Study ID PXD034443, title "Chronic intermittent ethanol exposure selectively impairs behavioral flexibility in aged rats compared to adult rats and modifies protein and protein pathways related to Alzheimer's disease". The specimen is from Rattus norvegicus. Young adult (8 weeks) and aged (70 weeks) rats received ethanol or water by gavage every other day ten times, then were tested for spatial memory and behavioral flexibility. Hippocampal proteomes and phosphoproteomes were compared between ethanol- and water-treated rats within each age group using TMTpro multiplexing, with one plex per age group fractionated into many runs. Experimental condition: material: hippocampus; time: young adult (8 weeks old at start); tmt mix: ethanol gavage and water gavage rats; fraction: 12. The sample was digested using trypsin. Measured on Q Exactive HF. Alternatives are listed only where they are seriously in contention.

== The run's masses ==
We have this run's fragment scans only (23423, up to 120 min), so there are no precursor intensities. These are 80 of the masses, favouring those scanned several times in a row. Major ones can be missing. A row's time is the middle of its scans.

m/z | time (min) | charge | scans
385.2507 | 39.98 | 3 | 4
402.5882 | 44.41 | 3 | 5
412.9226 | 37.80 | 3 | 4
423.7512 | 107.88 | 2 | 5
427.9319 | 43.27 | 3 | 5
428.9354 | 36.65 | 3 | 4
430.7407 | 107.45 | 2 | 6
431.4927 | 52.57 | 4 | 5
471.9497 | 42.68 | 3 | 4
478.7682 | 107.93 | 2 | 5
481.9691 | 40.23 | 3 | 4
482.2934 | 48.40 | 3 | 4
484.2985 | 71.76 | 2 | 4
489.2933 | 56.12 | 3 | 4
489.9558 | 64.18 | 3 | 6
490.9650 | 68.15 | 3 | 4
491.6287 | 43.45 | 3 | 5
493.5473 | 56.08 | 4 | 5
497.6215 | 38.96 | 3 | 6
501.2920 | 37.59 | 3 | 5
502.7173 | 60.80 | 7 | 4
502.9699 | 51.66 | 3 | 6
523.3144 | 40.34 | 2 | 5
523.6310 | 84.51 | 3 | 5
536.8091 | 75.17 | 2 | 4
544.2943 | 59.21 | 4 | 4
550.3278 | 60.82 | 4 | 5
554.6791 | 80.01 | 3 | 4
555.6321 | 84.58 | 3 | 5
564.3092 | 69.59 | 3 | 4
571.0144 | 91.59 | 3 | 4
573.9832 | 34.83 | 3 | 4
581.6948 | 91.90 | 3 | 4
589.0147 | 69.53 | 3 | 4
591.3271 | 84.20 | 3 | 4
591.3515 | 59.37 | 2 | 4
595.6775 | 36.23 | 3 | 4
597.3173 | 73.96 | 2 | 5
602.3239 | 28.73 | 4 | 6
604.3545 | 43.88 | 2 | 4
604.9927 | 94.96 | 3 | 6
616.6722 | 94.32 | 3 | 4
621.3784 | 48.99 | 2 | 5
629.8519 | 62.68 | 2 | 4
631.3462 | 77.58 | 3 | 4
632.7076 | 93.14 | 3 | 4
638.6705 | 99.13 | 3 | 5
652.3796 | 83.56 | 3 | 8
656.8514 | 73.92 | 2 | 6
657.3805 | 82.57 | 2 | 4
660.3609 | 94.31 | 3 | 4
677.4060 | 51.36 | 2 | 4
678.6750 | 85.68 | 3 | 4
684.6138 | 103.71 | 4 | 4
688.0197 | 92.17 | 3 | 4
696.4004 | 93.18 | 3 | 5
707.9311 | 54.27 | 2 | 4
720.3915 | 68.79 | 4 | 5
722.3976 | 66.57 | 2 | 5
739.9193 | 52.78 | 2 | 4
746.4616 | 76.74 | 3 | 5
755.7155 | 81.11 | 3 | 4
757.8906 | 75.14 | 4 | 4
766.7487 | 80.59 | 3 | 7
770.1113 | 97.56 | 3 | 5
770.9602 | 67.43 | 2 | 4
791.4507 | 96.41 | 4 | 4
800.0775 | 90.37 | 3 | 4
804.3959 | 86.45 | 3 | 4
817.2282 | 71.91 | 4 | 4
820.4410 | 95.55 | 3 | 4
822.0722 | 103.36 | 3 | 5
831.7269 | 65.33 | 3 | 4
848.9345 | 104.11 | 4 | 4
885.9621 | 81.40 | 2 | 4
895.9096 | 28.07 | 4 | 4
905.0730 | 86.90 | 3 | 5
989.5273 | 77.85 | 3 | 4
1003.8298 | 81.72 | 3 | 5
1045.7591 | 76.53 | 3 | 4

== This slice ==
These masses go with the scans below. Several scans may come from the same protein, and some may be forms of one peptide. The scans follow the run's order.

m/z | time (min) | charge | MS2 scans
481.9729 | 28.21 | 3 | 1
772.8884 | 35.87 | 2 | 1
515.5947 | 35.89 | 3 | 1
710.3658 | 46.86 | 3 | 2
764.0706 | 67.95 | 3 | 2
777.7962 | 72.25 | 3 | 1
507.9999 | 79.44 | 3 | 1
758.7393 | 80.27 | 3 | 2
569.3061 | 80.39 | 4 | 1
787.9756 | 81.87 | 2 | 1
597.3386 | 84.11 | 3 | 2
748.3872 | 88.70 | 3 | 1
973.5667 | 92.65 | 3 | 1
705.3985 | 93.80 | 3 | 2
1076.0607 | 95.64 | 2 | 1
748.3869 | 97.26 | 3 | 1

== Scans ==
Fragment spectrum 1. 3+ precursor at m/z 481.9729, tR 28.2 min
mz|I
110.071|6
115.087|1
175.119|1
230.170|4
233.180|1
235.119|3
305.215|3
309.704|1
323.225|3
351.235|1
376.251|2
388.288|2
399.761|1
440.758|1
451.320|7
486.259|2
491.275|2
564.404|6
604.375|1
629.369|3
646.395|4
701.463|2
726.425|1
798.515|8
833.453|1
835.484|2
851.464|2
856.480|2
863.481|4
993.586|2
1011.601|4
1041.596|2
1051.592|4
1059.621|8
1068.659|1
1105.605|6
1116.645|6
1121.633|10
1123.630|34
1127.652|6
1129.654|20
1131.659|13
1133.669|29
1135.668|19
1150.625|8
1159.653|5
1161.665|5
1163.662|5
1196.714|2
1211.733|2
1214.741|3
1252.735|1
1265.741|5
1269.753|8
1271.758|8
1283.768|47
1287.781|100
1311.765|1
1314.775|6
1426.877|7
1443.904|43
Assignments: 451.320 is y1 +K(+304.21), 564.404 is y2 +L, 701.463 is y3 +H, 351.235 is y3++, 798.515 is y4 +P, 399.761 is y4++, 1068.659 is y7 +GGR, 376.251 is b1 +(+304.21)-A, 646.395 is b4 +GGR, 440.758 is b6++ +PH, 993.586 is b7 +L, 629.369 is b4-NH3, 726.425 is b5-NH3, 863.481 is b6-NH3, 1443.904 is p, 110.071 is imm(H), 305.215 is whole tag
Putative IDs:
1) (+304.21)-AGGRPHLK(+304.21) 90%
Protein: Phospholipid phosphatase-related protein type 2 (Plppr2, Q6W5G4)

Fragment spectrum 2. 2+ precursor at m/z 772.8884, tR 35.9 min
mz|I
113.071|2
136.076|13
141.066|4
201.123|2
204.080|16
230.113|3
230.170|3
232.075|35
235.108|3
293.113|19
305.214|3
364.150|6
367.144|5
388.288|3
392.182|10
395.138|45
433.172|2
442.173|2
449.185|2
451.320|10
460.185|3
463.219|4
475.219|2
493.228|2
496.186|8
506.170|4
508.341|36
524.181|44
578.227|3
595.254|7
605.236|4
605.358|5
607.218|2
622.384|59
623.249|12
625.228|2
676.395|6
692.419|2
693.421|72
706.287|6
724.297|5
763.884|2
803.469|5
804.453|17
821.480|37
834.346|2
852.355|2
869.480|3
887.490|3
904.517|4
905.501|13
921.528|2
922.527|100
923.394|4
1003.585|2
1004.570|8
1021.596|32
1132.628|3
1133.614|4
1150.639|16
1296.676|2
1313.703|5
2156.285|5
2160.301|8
Assignments: 451.320 is y1 +K(+304.21), 508.341 is y2 +G, 622.384 is y3 +N, 693.421 is y4 +A, 821.480 is y5 +Q, 922.527 is y6 +T, 1021.596 is y7 +V, 1150.639 is y8 +E, 1313.703 is y9 +Y, 232.075 is b2 +C(+57.02)A, 395.138 is b3 +Y, 524.181 is b4 +E, 623.249 is b5 +V, 724.297 is b6 +T, 852.355 is b7 +Q, 923.394 is b8 +A, 605.358 is y3-NH3, 676.395 is y4-NH3, 804.453 is y5-NH3, 904.517 is y6-H2O, 905.501 is y6-NH3, 1003.585 is y7-H2O, 1004.570 is y7-NH3, 1132.628 is y8-H2O, 1133.614 is y8-NH3, 1296.676 is y9-NH3, 506.170 is b4-H2O, 605.236 is b5-H2O, 706.287 is b6-H2O, 834.346 is b7-H2O, 204.080 is a2, 367.144 is a3, 496.186 is a4, 595.254 is a5, 763.884 is p-H2O++, 201.123 is internal VT, 230.113 is internal TQ, 235.108 is internal AY, 293.113 is internal YE, 364.150 is internal AYE, 392.182 is internal YEV, 463.219 is internal AYEV, 493.228 is internal YEVT, 136.076 is imm(Y), 305.214 is whole tag
Putative IDs:
1) C(+57.02)AYEVTQANGK(+304.21) 99%
Protein: Syntaxin-binding protein 1 (Stxbp1, P61765)

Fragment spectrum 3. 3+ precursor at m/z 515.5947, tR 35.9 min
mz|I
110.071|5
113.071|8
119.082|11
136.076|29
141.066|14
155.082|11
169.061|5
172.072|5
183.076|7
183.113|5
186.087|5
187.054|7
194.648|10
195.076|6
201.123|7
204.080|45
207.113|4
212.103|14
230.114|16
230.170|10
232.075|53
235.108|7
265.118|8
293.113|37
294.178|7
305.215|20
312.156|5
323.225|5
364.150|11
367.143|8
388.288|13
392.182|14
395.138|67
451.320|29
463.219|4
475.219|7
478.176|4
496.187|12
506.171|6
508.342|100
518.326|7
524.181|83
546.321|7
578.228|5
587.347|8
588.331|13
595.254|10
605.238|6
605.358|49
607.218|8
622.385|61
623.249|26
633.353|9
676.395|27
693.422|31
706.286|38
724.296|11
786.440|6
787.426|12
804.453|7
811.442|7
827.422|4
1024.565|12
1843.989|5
Same neutral mass as scan 2, in a different charge state and at about the same time. The peaks in common include scan 2's b3, b4, b5, b6, y1, y2, y3 and y4.
Assignments: 451.320 is y1 +K(+304.21), 508.342 is y2 +G, 622.385 is y3 +N, 693.422 is y4 +A, 232.075 is b2 +C(+57.02)A, 395.138 is b3 +Y, 524.181 is b4 +E, 623.249 is b5 +V, 724.296 is b6 +T, 605.358 is y3-NH3, 676.395 is y4-NH3, 804.453 is y5-NH3, 506.171 is b4-H2O, 605.238 is b5-H2O, 706.286 is b6-H2O, 204.080 is a2, 367.143 is a3, 496.187 is a4, 595.254 is a5, 172.072 is internal NG, 183.113 is internal VT-H2O, 186.087 is internal AN, 201.123 is internal VT, 207.113 is internal AY-CO, 212.103 is internal TQ-H2O, 230.114 is internal TQ, 235.108 is internal AY, 265.118 is internal YE-CO, 293.113 is internal YE, 364.150 is internal AYE, 392.182 is internal YEV, 463.219 is internal AYEV, 136.076 is imm(Y), 305.215 is whole tag
Putative IDs:
1) C(+57.02)AYEVTQANGK(+304.21) 99%
Protein: Syntaxin-binding protein 1 (Stxbp1, P61765)

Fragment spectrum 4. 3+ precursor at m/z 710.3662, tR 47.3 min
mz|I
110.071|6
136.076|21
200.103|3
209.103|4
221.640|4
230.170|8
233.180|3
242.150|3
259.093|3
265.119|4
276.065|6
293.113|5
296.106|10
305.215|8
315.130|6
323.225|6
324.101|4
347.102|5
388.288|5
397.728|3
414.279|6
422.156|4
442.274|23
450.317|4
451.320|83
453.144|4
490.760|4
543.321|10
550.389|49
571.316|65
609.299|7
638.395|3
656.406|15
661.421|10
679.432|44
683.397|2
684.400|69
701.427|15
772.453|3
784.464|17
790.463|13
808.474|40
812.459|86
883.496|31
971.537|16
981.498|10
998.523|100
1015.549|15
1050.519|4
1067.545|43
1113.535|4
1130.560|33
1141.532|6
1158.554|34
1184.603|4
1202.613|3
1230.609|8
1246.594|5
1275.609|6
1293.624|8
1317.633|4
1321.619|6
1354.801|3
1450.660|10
Assignments: 451.320 is y1 +K(+304.21), 550.389 is y2 +V, 679.432 is y3 +E, 808.474 is y4 +E, 971.537 is y5 +Y, 1246.594 is y7 +N(+0.98)C(+57.02), 1317.633 is y8 +A, 442.274 is b1 +(+304.21)-H, 221.640 is b1++, 571.316 is b2 +E, 684.400 is b3 +L, 812.459 is b4 +Q, 883.496 is b5 +A, 998.523 is b6 +N(+0.98), 1158.554 is b7 +C(+57.02), 1321.619 is b8 +Y, 1450.660 is b9 +E, 661.421 is y3-H2O, 790.463 is y4-H2O, 397.728 is b4-H2O++, 981.498 is b6-NH3, 490.760 is b6-H2O++, 1141.532 is b7-NH3, 414.279 is a1, 543.321 is a2, 656.406 is a3, 784.464 is a4, 1130.560 is a7, 1293.624 is a8, 200.103 is internal QA, 242.150 is internal LQ, 259.093 is internal EE, 265.119 is internal YE-CO, 276.065 is internal N(+0.98)C(+57.02), 293.113 is internal YE, 296.106 is internal C(+57.02)Y-CO, 315.130 is internal QAN(+0.98), 324.101 is internal C(+57.02)Y, 347.102 is internal AN(+0.98)C(+57.02), 422.156 is internal YEE, 453.144 is internal C(+57.02)YE, 110.071 is imm(H), 136.076 is imm(Y), 305.215 is whole tag
Putative IDs:
1) (+304.21)-HELQAN(+0.98)C(+57.02)YEEVK(+304.21) 99%
Protein: Cofilin-1 (Cfl1, P45592)

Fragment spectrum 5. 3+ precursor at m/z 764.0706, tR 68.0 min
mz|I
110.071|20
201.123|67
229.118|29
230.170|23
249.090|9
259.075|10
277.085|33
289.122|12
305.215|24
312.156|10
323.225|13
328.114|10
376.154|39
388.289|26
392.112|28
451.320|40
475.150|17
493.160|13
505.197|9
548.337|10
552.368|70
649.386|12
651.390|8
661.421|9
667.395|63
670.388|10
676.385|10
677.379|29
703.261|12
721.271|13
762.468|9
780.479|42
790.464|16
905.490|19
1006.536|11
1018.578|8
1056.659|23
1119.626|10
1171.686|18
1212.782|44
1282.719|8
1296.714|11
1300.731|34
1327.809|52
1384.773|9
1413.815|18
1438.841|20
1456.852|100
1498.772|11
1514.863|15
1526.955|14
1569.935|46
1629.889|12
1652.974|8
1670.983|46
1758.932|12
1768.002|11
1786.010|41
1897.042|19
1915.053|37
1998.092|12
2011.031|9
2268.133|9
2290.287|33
Assignments: 451.320 is y1 +K(+304.21), 552.368 is y2 +T, 667.395 is y3 +D, 780.479 is y4 +L, 1212.782 is y5 +K(+304.21), 1327.809 is y6 +D, 1456.852 is y7 +E, 1569.935 is y8 +I, 1670.983 is y9 +T, 1786.010 is y10 +D, 1915.053 is y11 +E, 229.118 is b2 +DI, 376.154 is b3 +M(+15.99), 505.197 is b4 +E, 721.271 is b6 +DT, 649.386 is y3-H2O, 762.468 is y4-H2O, 1438.841 is y7-H2O, 1652.974 is y9-H2O, 1768.002 is y10-H2O, 1897.042 is y11-H2O, 1998.092 is y12-CH4SO, 312.156 is b3-CH4SO, 703.261 is b6-H2O, 201.123 is a2, 249.090 is internal M(+15.99)E-CO, 259.075 is internal M(+15.99)E-H2O, 277.085 is internal M(+15.99)E, 392.112 is internal M(+15.99)ED, 493.160 is internal M(+15.99)EDT, 548.337 is internal DK(+304.21), 661.421 is internal DK(+304.21)L, 677.379 is internal EDK(+304.21), 790.464 is internal IEDK(+304.21), 305.215 is whole tag
Putative IDs:
1) DIM(+15.99)EDTIEDK(+304.21)LDTK(+304.21) 99%
Protein: Syntaxin-binding protein 1 (Stxbp1, P61765)

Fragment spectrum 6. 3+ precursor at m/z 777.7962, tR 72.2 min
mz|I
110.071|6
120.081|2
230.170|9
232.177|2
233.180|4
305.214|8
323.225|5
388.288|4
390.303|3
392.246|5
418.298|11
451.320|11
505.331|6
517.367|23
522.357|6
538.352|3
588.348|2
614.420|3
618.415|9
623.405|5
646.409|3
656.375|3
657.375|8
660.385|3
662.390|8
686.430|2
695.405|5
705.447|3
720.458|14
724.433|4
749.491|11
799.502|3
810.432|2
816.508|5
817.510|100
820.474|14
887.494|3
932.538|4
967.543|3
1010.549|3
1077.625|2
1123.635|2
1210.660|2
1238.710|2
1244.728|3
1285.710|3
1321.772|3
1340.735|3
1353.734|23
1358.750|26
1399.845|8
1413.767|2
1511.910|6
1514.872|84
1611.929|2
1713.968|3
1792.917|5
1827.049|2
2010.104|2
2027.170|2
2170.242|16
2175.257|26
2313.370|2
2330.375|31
Assignments: 451.320 is y1 +K(+304.21), 522.357 is y2 +A, 623.405 is y3 +T, 720.458 is y4 +P, 817.510 is y5 +P, 932.538 is y6 +D, 1511.910 is y8 +FK(+304.21), 1713.968 is y10 +SD, 1827.049 is y11 +I, 392.246 is b1 +(+304.21)-S, 505.331 is b2 +L, 618.415 is b3 +I, 705.447 is b4 +S, 820.474 is b5 +D, 967.543 is b6 +F, 1399.845 is b7 +K(+304.21), 1514.872 is b8 +D, 1611.929 is b9 +P, 799.502 is y5-H2O, 695.405 is internal DFK(+304.21), 810.432 is internal DFK(+304.21)D, 120.081 is imm(F), 305.214 is whole tag
Putative IDs:
1) (+304.21)-SLISDFK(+304.21)DPPTAK(+304.21) 99%
Protein: Syntaxin-binding protein 1 (Stxbp1, P61765)

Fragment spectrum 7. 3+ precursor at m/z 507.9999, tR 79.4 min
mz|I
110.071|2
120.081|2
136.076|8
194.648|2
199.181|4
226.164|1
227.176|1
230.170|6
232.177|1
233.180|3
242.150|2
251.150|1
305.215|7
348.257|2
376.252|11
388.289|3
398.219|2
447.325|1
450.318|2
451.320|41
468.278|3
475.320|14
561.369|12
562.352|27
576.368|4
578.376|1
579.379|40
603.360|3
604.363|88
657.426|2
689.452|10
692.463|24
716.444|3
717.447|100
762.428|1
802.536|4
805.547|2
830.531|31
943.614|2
Assignments: 451.320 is y1 +K(+304.21), 226.164 is y1++, 579.379 is y2 +Q, 692.463 is y3 +I, 805.547 is y4 +I, 376.252 is b1 +(+304.21)-A, 475.320 is b2 +V, 604.363 is b3 +E, 717.447 is b4 +L, 830.531 is b5 +I, 943.614 is b6 +I, 561.369 is y2-H2O, 562.352 is y2-NH3, 348.257 is a1, 447.325 is a2, 576.368 is a3, 689.452 is a4, 802.536 is a5, 199.181 is internal LI-CO, 227.176 is internal LI, 242.150 is internal IQ, 305.215 is whole tag
Putative IDs:
1) (+304.21)-AVELIIQK(+304.21) 99%
Protein: RNA-binding protein Nova-1 (Nova1, Q80WA4)

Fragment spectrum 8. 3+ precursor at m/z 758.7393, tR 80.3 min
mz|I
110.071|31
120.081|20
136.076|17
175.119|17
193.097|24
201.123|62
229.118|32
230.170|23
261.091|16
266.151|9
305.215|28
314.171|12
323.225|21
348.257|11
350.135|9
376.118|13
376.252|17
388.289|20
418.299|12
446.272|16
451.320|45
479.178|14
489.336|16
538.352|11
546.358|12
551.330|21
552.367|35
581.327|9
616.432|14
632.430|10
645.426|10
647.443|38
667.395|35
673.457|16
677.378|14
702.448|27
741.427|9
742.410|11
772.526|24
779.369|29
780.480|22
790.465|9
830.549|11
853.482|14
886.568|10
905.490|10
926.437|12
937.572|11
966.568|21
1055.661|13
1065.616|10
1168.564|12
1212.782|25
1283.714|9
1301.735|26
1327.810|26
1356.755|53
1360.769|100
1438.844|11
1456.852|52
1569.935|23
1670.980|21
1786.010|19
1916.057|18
Against scan 5, this peptide measures about 15.99 Da lighter. The peaks in common include scan 5's y3, y4, y5, y6, y7, y8, y9 and y10.
Assignments: 451.320 is y1 +K(+304.21), 552.367 is y2 +T, 667.395 is y3 +D, 780.480 is y4 +L, 1212.782 is y5 +K(+304.21), 1327.810 is y6 +D, 1456.852 is y7 +E, 1569.935 is y8 +I, 1670.980 is y9 +T, 1786.010 is y10 +D, 229.118 is b2 +DI, 1438.844 is y7-H2O, 201.123 is a2, 376.118 is internal MED, 677.378 is internal EDK(+304.21), 790.465 is internal IEDK(+304.21), 305.215 is whole tag
Putative IDs:
1) DIMEDTIEDK(+304.21)LDTK(+304.21) 99%
Protein: Syntaxin-binding protein 1 (Stxbp1, P61765)

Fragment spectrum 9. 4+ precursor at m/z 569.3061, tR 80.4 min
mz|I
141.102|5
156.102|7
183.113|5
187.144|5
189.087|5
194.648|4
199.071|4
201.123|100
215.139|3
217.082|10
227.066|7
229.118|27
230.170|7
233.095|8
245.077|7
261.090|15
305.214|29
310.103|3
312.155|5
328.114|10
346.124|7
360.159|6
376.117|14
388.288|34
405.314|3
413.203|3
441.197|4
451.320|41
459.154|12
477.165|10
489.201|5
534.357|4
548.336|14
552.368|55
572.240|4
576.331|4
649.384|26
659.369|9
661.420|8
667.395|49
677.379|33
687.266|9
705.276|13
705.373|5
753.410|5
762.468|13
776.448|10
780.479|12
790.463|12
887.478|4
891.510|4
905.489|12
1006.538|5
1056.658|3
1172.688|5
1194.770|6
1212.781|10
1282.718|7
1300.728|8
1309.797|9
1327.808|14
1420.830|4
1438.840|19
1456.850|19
The same neutral mass as scan 8, at another charge and at about the same time. Shared peaks include scan 8's b2, y1, y2, y3, y4, y5, y6 and y7.
Assignments: 451.320 is y1 +K(+304.21), 552.368 is y2 +T, 667.395 is y3 +D, 780.479 is y4 +L, 1212.781 is y5 +K(+304.21), 1327.808 is y6 +D, 1456.850 is y7 +E, 229.118 is b2 +DI, 360.159 is b3 +M, 489.201 is b4 +E, 705.276 is b6 +DT, 534.357 is y2-H2O, 649.384 is y3-H2O, 762.468 is y4-H2O, 1194.770 is y5-H2O, 1309.797 is y6-H2O, 1438.840 is y7-H2O, 687.266 is b6-H2O, 201.123 is a2, 187.144 is internal TI-CO, 189.087 is internal DT-CO, 199.071 is internal DT-H2O, 215.139 is internal TI, 217.082 is internal DT, 227.066 is internal ED-H2O, 233.095 is internal ME-CO, 245.077 is internal ED, 261.090 is internal ME, 328.114 is internal EDT-H2O, 346.124 is internal EDT, 376.117 is internal MED, 477.165 is internal MEDT, 548.336 is internal DK(+304.21), 659.369 is internal EDK(+304.21)-H2O, 661.420 is internal DK(+304.21)L, 677.379 is internal EDK(+304.21), 776.448 is internal DK(+304.21)LD, 790.463 is internal IEDK(+304.21), 305.214 is whole tag
Putative IDs:
1) DIMEDTIEDK(+304.21)LDTK(+304.21) 99%
Protein: Syntaxin-binding protein 1 (Stxbp1, P61765)

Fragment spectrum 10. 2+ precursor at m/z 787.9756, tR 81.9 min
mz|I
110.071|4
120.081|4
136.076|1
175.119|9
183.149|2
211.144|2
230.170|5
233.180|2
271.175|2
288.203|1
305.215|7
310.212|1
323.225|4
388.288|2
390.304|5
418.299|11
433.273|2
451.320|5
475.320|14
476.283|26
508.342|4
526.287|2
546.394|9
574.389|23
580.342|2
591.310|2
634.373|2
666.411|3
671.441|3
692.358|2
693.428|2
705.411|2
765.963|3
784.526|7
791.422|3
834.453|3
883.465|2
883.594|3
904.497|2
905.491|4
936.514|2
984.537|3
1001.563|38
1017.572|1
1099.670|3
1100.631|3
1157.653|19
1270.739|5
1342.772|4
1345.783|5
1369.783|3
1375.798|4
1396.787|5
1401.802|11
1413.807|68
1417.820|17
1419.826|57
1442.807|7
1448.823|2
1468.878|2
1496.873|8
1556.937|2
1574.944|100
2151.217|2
Assignments: 175.119 is y1 +R, 288.203 is y2 +L, 476.283 is y4 +ST, 591.310 is y5 +D, 692.358 is y6 +T, 791.422 is y7 +V, 1001.563 is y9 +PI, 1100.631 is y10 +V, 1157.653 is y11 +G, 418.299 is b1 +(+304.21)-L, 475.320 is b2 +G, 574.389 is b3 +V, 671.441 is b4 +P, 784.526 is b5 +I, 883.594 is b6 +V, 1099.670 is b8 +TD, 271.175 is y2-NH3, 984.537 is y9-NH3, 390.304 is a1, 546.394 is a3, 1574.944 is p, 310.212 is internal VPI, 526.287 is internal PIVTD, 305.215 is whole tag
Putative IDs:
1) (+304.21)-LGVPIVTDSTLR 99%
Protein: Syntaxin-binding protein 1 (Stxbp1, P61765)

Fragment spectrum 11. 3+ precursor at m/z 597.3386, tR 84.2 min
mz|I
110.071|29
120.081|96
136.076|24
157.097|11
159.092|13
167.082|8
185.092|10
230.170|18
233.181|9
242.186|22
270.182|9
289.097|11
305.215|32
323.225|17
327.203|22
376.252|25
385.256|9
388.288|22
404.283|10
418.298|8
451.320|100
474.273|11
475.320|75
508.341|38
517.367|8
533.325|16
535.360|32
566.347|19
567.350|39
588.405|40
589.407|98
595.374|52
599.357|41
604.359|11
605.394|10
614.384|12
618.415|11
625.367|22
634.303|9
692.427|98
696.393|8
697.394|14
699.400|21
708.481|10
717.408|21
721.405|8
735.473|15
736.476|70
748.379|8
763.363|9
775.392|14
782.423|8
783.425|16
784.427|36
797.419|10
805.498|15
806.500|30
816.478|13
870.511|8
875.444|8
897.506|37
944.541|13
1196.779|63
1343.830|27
Assignments: 451.320 is y1 +K(+304.21), 566.347 is y2 +D, 782.423 is y4 +SE, 376.252 is b1 +(+304.21)-A, 475.320 is b2 +V, 588.405 is b3 +L, 735.473 is b4 +F, 120.081 is imm(F), 305.215 is whole tag
Putative IDs:
1) (+304.21)-AVLFC(+57.02)LSEDK(+304.21) 99%
Protein: Cofilin-1 (Cfl1, P45592)

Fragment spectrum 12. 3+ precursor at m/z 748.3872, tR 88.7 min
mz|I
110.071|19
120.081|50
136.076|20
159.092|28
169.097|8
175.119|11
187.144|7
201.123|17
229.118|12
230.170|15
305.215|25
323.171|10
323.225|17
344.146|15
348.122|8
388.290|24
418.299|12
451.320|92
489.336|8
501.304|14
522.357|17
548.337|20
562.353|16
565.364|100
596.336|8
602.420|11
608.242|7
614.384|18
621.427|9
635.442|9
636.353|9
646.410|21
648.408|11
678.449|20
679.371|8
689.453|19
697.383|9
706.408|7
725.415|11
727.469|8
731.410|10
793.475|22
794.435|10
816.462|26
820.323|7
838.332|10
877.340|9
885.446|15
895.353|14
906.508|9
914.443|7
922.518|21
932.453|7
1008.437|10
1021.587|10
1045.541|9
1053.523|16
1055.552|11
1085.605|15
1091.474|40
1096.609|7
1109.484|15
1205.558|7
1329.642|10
Assignments: 451.320 is y1 +K(+304.21), 565.364 is y2 +N, 678.449 is y3 +I, 793.475 is y4 +D, 922.518 is y5 +E, 1021.587 is y6 +V, 348.122 is b3 +MTD, 608.242 is b5 +IM(+15.99), 838.332 is b7 +TE, 895.353 is b8 +G, 1008.437 is b9 +I, 1109.484 is b10 +T, 548.337 is y2-NH3, 820.323 is b7-H2O, 877.340 is b8-H2O, 1091.474 is b10-H2O, 344.146 is internal VED, 305.215 is whole tag
Putative IDs:
1) MTDIM(+15.99)TEGITIVEDINK(+304.21) 95%
2) M(+15.99)TDIMTEGITIVEDINK(+304.21) 5%
Too few site-determining ions to place the modification firmly.
Protein: Syntaxin-binding protein 1 (Stxbp1, P61765)

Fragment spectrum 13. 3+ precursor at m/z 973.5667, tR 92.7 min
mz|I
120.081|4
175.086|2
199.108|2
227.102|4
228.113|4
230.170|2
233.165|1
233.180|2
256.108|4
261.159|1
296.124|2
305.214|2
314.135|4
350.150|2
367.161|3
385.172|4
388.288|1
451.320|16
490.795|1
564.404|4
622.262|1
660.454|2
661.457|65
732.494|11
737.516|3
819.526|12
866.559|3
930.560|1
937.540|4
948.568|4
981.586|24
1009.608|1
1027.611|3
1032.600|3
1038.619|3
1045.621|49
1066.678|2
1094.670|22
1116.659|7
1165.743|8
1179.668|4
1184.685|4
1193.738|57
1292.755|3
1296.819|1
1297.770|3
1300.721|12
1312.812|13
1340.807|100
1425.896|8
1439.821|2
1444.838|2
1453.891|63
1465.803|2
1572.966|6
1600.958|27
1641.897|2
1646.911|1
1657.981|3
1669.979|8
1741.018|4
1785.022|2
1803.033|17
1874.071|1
Assignments: 451.320 is y1 +K(+304.21), 564.404 is y2 +L, 661.457 is y3 +P, 732.494 is y4 +A, 819.526 is y5 +S, 948.568 is y6 +E, 1045.621 is y7 +P, 1116.659 is y8 +A, 1465.803 is y10 +FW(+15.99), 737.516 is b1 +(+304.21)-K(+304.21), 866.559 is b2 +E, 981.586 is b3 +D, 1094.670 is b4 +L, 1193.738 is b5 +V, 1340.807 is b6 +F, 1453.891 is b7 +I, 1600.958 is b8 +F, 1803.033 is b9 +W(+15.99), 1874.071 is b10 +A, 937.540 is b10++, 930.560 is y6-H2O, 1027.611 is y7-H2O, 1300.721 is y9-H2O, 1785.022 is b9-H2O, 1066.678 is a4, 1165.743 is a5, 1312.812 is a6, 1425.896 is a7, 1572.966 is a8, 199.108 is internal PE-CO, 227.102 is internal PE, 233.165 is internal FI-CO, 261.159 is internal FI, 296.124 is internal PES-H2O, 314.135 is internal PES, 350.150 is internal FW(+15.99), 385.172 is internal APES, 120.081 is imm(F), 305.214 is whole tag
Putative IDs:
1) (+304.21)-K(+304.21)EDLVFIFW(+15.99)APESAPLK(+304.21) 90%
Protein: Cofilin-1 (Cfl1, P45592)

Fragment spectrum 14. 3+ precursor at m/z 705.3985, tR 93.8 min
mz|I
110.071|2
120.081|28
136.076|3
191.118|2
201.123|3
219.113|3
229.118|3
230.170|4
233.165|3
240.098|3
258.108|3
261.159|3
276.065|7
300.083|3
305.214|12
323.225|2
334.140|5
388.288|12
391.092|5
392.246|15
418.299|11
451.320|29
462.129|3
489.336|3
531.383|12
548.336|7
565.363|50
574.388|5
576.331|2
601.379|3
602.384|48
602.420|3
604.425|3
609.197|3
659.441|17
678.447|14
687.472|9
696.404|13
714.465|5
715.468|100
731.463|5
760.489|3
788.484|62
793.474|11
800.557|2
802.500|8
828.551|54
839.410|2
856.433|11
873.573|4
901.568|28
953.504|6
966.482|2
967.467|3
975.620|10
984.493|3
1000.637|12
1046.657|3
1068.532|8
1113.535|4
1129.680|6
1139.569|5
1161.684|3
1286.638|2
Assignments: 451.320 is y1 +K(+304.21), 565.363 is y2 +N, 678.447 is y3 +L, 793.474 is y4 +D, 953.504 is y5 +C(+57.02), 1068.532 is y6 +D, 1139.569 is y7 +A, 1286.638 is y8 +F, 392.246 is b1 +(+304.21)-S, 602.384 is b3 +PL, 715.468 is b4 +I, 828.551 is b5 +I, 975.620 is b6 +F, 1046.657 is b7 +A, 1161.684 is b8 +D, 548.336 is y2-NH3, 574.388 is a3, 687.472 is a4, 800.557 is a5, 191.118 is internal FA-CO, 201.123 is internal DL-CO, 219.113 is internal FA, 229.118 is internal DL, 233.165 is internal IF-CO, 261.159 is internal IF, 276.065 is internal DC(+57.02), 334.140 is internal FAD, 391.092 is internal DC(+57.02)D, 462.129 is internal ADC(+57.02)D, 120.081 is imm(F), 305.214 is whole tag
Putative IDs:
1) (+304.21)-SPLIIFADC(+57.02)DLNK(+304.21) 99%
Protein: Cytosolic 10-formyltetrahydrofolate dehydrogenase (Aldh1l1, P28037)

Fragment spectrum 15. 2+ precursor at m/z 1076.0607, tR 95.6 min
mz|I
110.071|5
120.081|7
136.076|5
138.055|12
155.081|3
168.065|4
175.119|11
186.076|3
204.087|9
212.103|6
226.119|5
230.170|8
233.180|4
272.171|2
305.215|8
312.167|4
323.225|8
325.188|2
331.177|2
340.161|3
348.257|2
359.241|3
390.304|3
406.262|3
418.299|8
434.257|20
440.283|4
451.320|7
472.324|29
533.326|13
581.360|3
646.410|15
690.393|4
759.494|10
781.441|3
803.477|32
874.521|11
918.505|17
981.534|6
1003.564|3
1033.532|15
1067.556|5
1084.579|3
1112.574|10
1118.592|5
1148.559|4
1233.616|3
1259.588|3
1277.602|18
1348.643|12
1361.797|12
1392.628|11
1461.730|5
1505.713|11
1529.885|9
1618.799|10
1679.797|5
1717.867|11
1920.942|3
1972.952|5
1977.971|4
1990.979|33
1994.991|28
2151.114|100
Assignments: 175.119 is y1 +R, 359.241 is y3 +AL, 472.324 is y4 +I, 690.393 is y5 +W(+31.99), 803.477 is y6 +L, 918.505 is y7 +D, 1033.532 is y8 +D, 1148.559 is y9 +D, 1277.602 is y10 +E, 1392.628 is y11 +D, 1505.713 is y12 +L, 1618.799 is y13 +L, 1717.867 is y14 +V, 434.257 is b1 +(+304.21)-E, 533.326 is b2 +V, 646.410 is b3 +L, 759.494 is b4 +L, 874.521 is b5 +D, 1003.564 is b6 +E, 1118.592 is b7 +D, 1233.616 is b8 +D, 1348.643 is b9 +D, 1461.730 is b10 +L, 1679.797 is b11 +W(+31.99), 1259.588 is y10-H2O, 406.262 is a1, 1067.556 is p-NH3++, 2151.114 is p, 305.215 is whole tag
Putative IDs:
1) (+304.21)-EVLLDEDDDLW(+31.99)IALR 90%
Protein: Syntaxin-binding protein 1 (Stxbp1, P61765)

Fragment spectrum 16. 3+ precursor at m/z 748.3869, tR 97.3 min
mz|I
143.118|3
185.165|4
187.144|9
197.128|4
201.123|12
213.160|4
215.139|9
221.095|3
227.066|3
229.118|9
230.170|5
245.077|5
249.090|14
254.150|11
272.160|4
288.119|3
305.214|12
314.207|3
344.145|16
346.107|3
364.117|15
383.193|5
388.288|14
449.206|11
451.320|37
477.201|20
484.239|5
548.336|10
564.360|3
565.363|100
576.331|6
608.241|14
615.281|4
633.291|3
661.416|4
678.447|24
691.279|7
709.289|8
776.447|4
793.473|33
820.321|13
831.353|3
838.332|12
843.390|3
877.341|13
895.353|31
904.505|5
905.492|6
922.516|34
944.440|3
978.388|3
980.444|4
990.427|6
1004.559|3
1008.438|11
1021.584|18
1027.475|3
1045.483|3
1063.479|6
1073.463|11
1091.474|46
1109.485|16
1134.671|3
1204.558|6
The same precursor as scan 12, but 9 min later. A modification may sit on another residue here, which would move the fragments between the two sites. Shared peaks include scan 12's b9, b10, y1, y2, y3, y4, y5 and y6.
Assignments: 451.320 is y1 +K(+304.21), 565.363 is y2 +N, 678.447 is y3 +I, 793.473 is y4 +D, 922.516 is y5 +E, 1021.584 is y6 +V, 1134.671 is y7 +I, 249.090 is b2 +M(+15.99)T, 364.117 is b3 +D, 477.201 is b4 +I, 608.241 is b5 +M, 709.289 is b6 +T, 838.332 is b7 +E, 895.353 is b8 +G, 1008.438 is b9 +I, 1109.485 is b10 +T, 548.336 is y2-NH3, 661.416 is y3-NH3, 776.447 is y4-NH3, 904.505 is y5-H2O, 905.492 is y5-NH3, 1004.559 is y6-NH3, 346.107 is b3-H2O, 691.279 is b6-H2O, 820.321 is b7-H2O, 831.353 is b8-CH4SO, 877.341 is b8-H2O, 944.440 is b9-CH4SO, 990.427 is b9-H2O, 1045.483 is b10-CH4SO, 1091.474 is b10-H2O, 1204.558 is b11-H2O, 221.095 is a2, 449.206 is a4, 980.444 is a9, 185.165 is internal IV-CO, 187.144 is internal IT-CO, 197.128 is internal IT-H2O, 201.123 is internal DI-CO, 213.160 is internal IV, 215.139 is internal IT, 227.066 is internal ED-H2O, 229.118 is internal DI, 245.077 is internal ED, 254.150 is internal GIT-H2O, 272.160 is internal GIT, 288.119 is internal TEG, 314.207 is internal TIV, 344.145 is internal VED, 305.214 is whole tag
Putative IDs:
1) M(+15.99)TDIMTEGITIVEDINK(+304.21) 99%
Protein: Syntaxin-binding protein 1 (Stxbp1, P61765)

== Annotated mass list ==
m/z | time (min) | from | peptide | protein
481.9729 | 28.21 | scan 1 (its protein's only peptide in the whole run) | (+304.21)-AGGRPHLK(+304.21) | Plppr2 (rests on one peptide)
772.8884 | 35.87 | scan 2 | C(+57.02)AYEVTQANGK(+304.21) | Stxbp1
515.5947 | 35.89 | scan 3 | C(+57.02)AYEVTQANGK(+304.21) | Stxbp1
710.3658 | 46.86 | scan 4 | (+304.21)-HELQAN(+0.98)C(+57.02)YEEVK(+304.21) | Cfl1
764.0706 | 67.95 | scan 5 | DIM(+15.99)EDTIEDK(+304.21)LDTK(+304.21) | Stxbp1
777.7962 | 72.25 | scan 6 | (+304.21)-SLISDFK(+304.21)DPPTAK(+304.21) | Stxbp1
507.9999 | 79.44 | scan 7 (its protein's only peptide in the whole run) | (+304.21)-AVELIIQK(+304.21) | Nova1 (rests on one peptide)
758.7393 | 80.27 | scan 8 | DIMEDTIEDK(+304.21)LDTK(+304.21) | Stxbp1
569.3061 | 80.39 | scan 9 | DIMEDTIEDK(+304.21)LDTK(+304.21) | Stxbp1
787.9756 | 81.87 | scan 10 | (+304.21)-LGVPIVTDSTLR | Stxbp1
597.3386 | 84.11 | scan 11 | (+304.21)-AVLFC(+57.02)LSEDK(+304.21) | Cfl1
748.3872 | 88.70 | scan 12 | MTDIM(+15.99)TEGITIVEDINK(+304.21) (site uncertain) | Stxbp1
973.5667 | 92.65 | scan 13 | (+304.21)-K(+304.21)EDLVFIFW(+15.99)APESAPLK(+304.21) | Cfl1
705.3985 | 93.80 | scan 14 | (+304.21)-SPLIIFADC(+57.02)DLNK(+304.21) | Aldh1l1
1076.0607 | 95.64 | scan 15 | (+304.21)-EVLLDEDDDLW(+31.99)IALR | Stxbp1
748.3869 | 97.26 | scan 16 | M(+15.99)TDIMTEGITIVEDINK(+304.21) | Stxbp1

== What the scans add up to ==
- Scans 2, 3, 5, 6, 8, 9, 10, 12, 15 and 16: 6 peptides of Syntaxin-binding protein 1 (Stxbp1, P61765). These scans cover residues 47-63, 86-98, 278-292, 446-457, 484-497 and 552-562 of its 594 residues.
- Scans 4, 11 and 13: 3 peptides of Cofilin-1 (Cfl1, P45592). These scans cover residues 35-44, 96-112 and 133-144 of its 166 residues.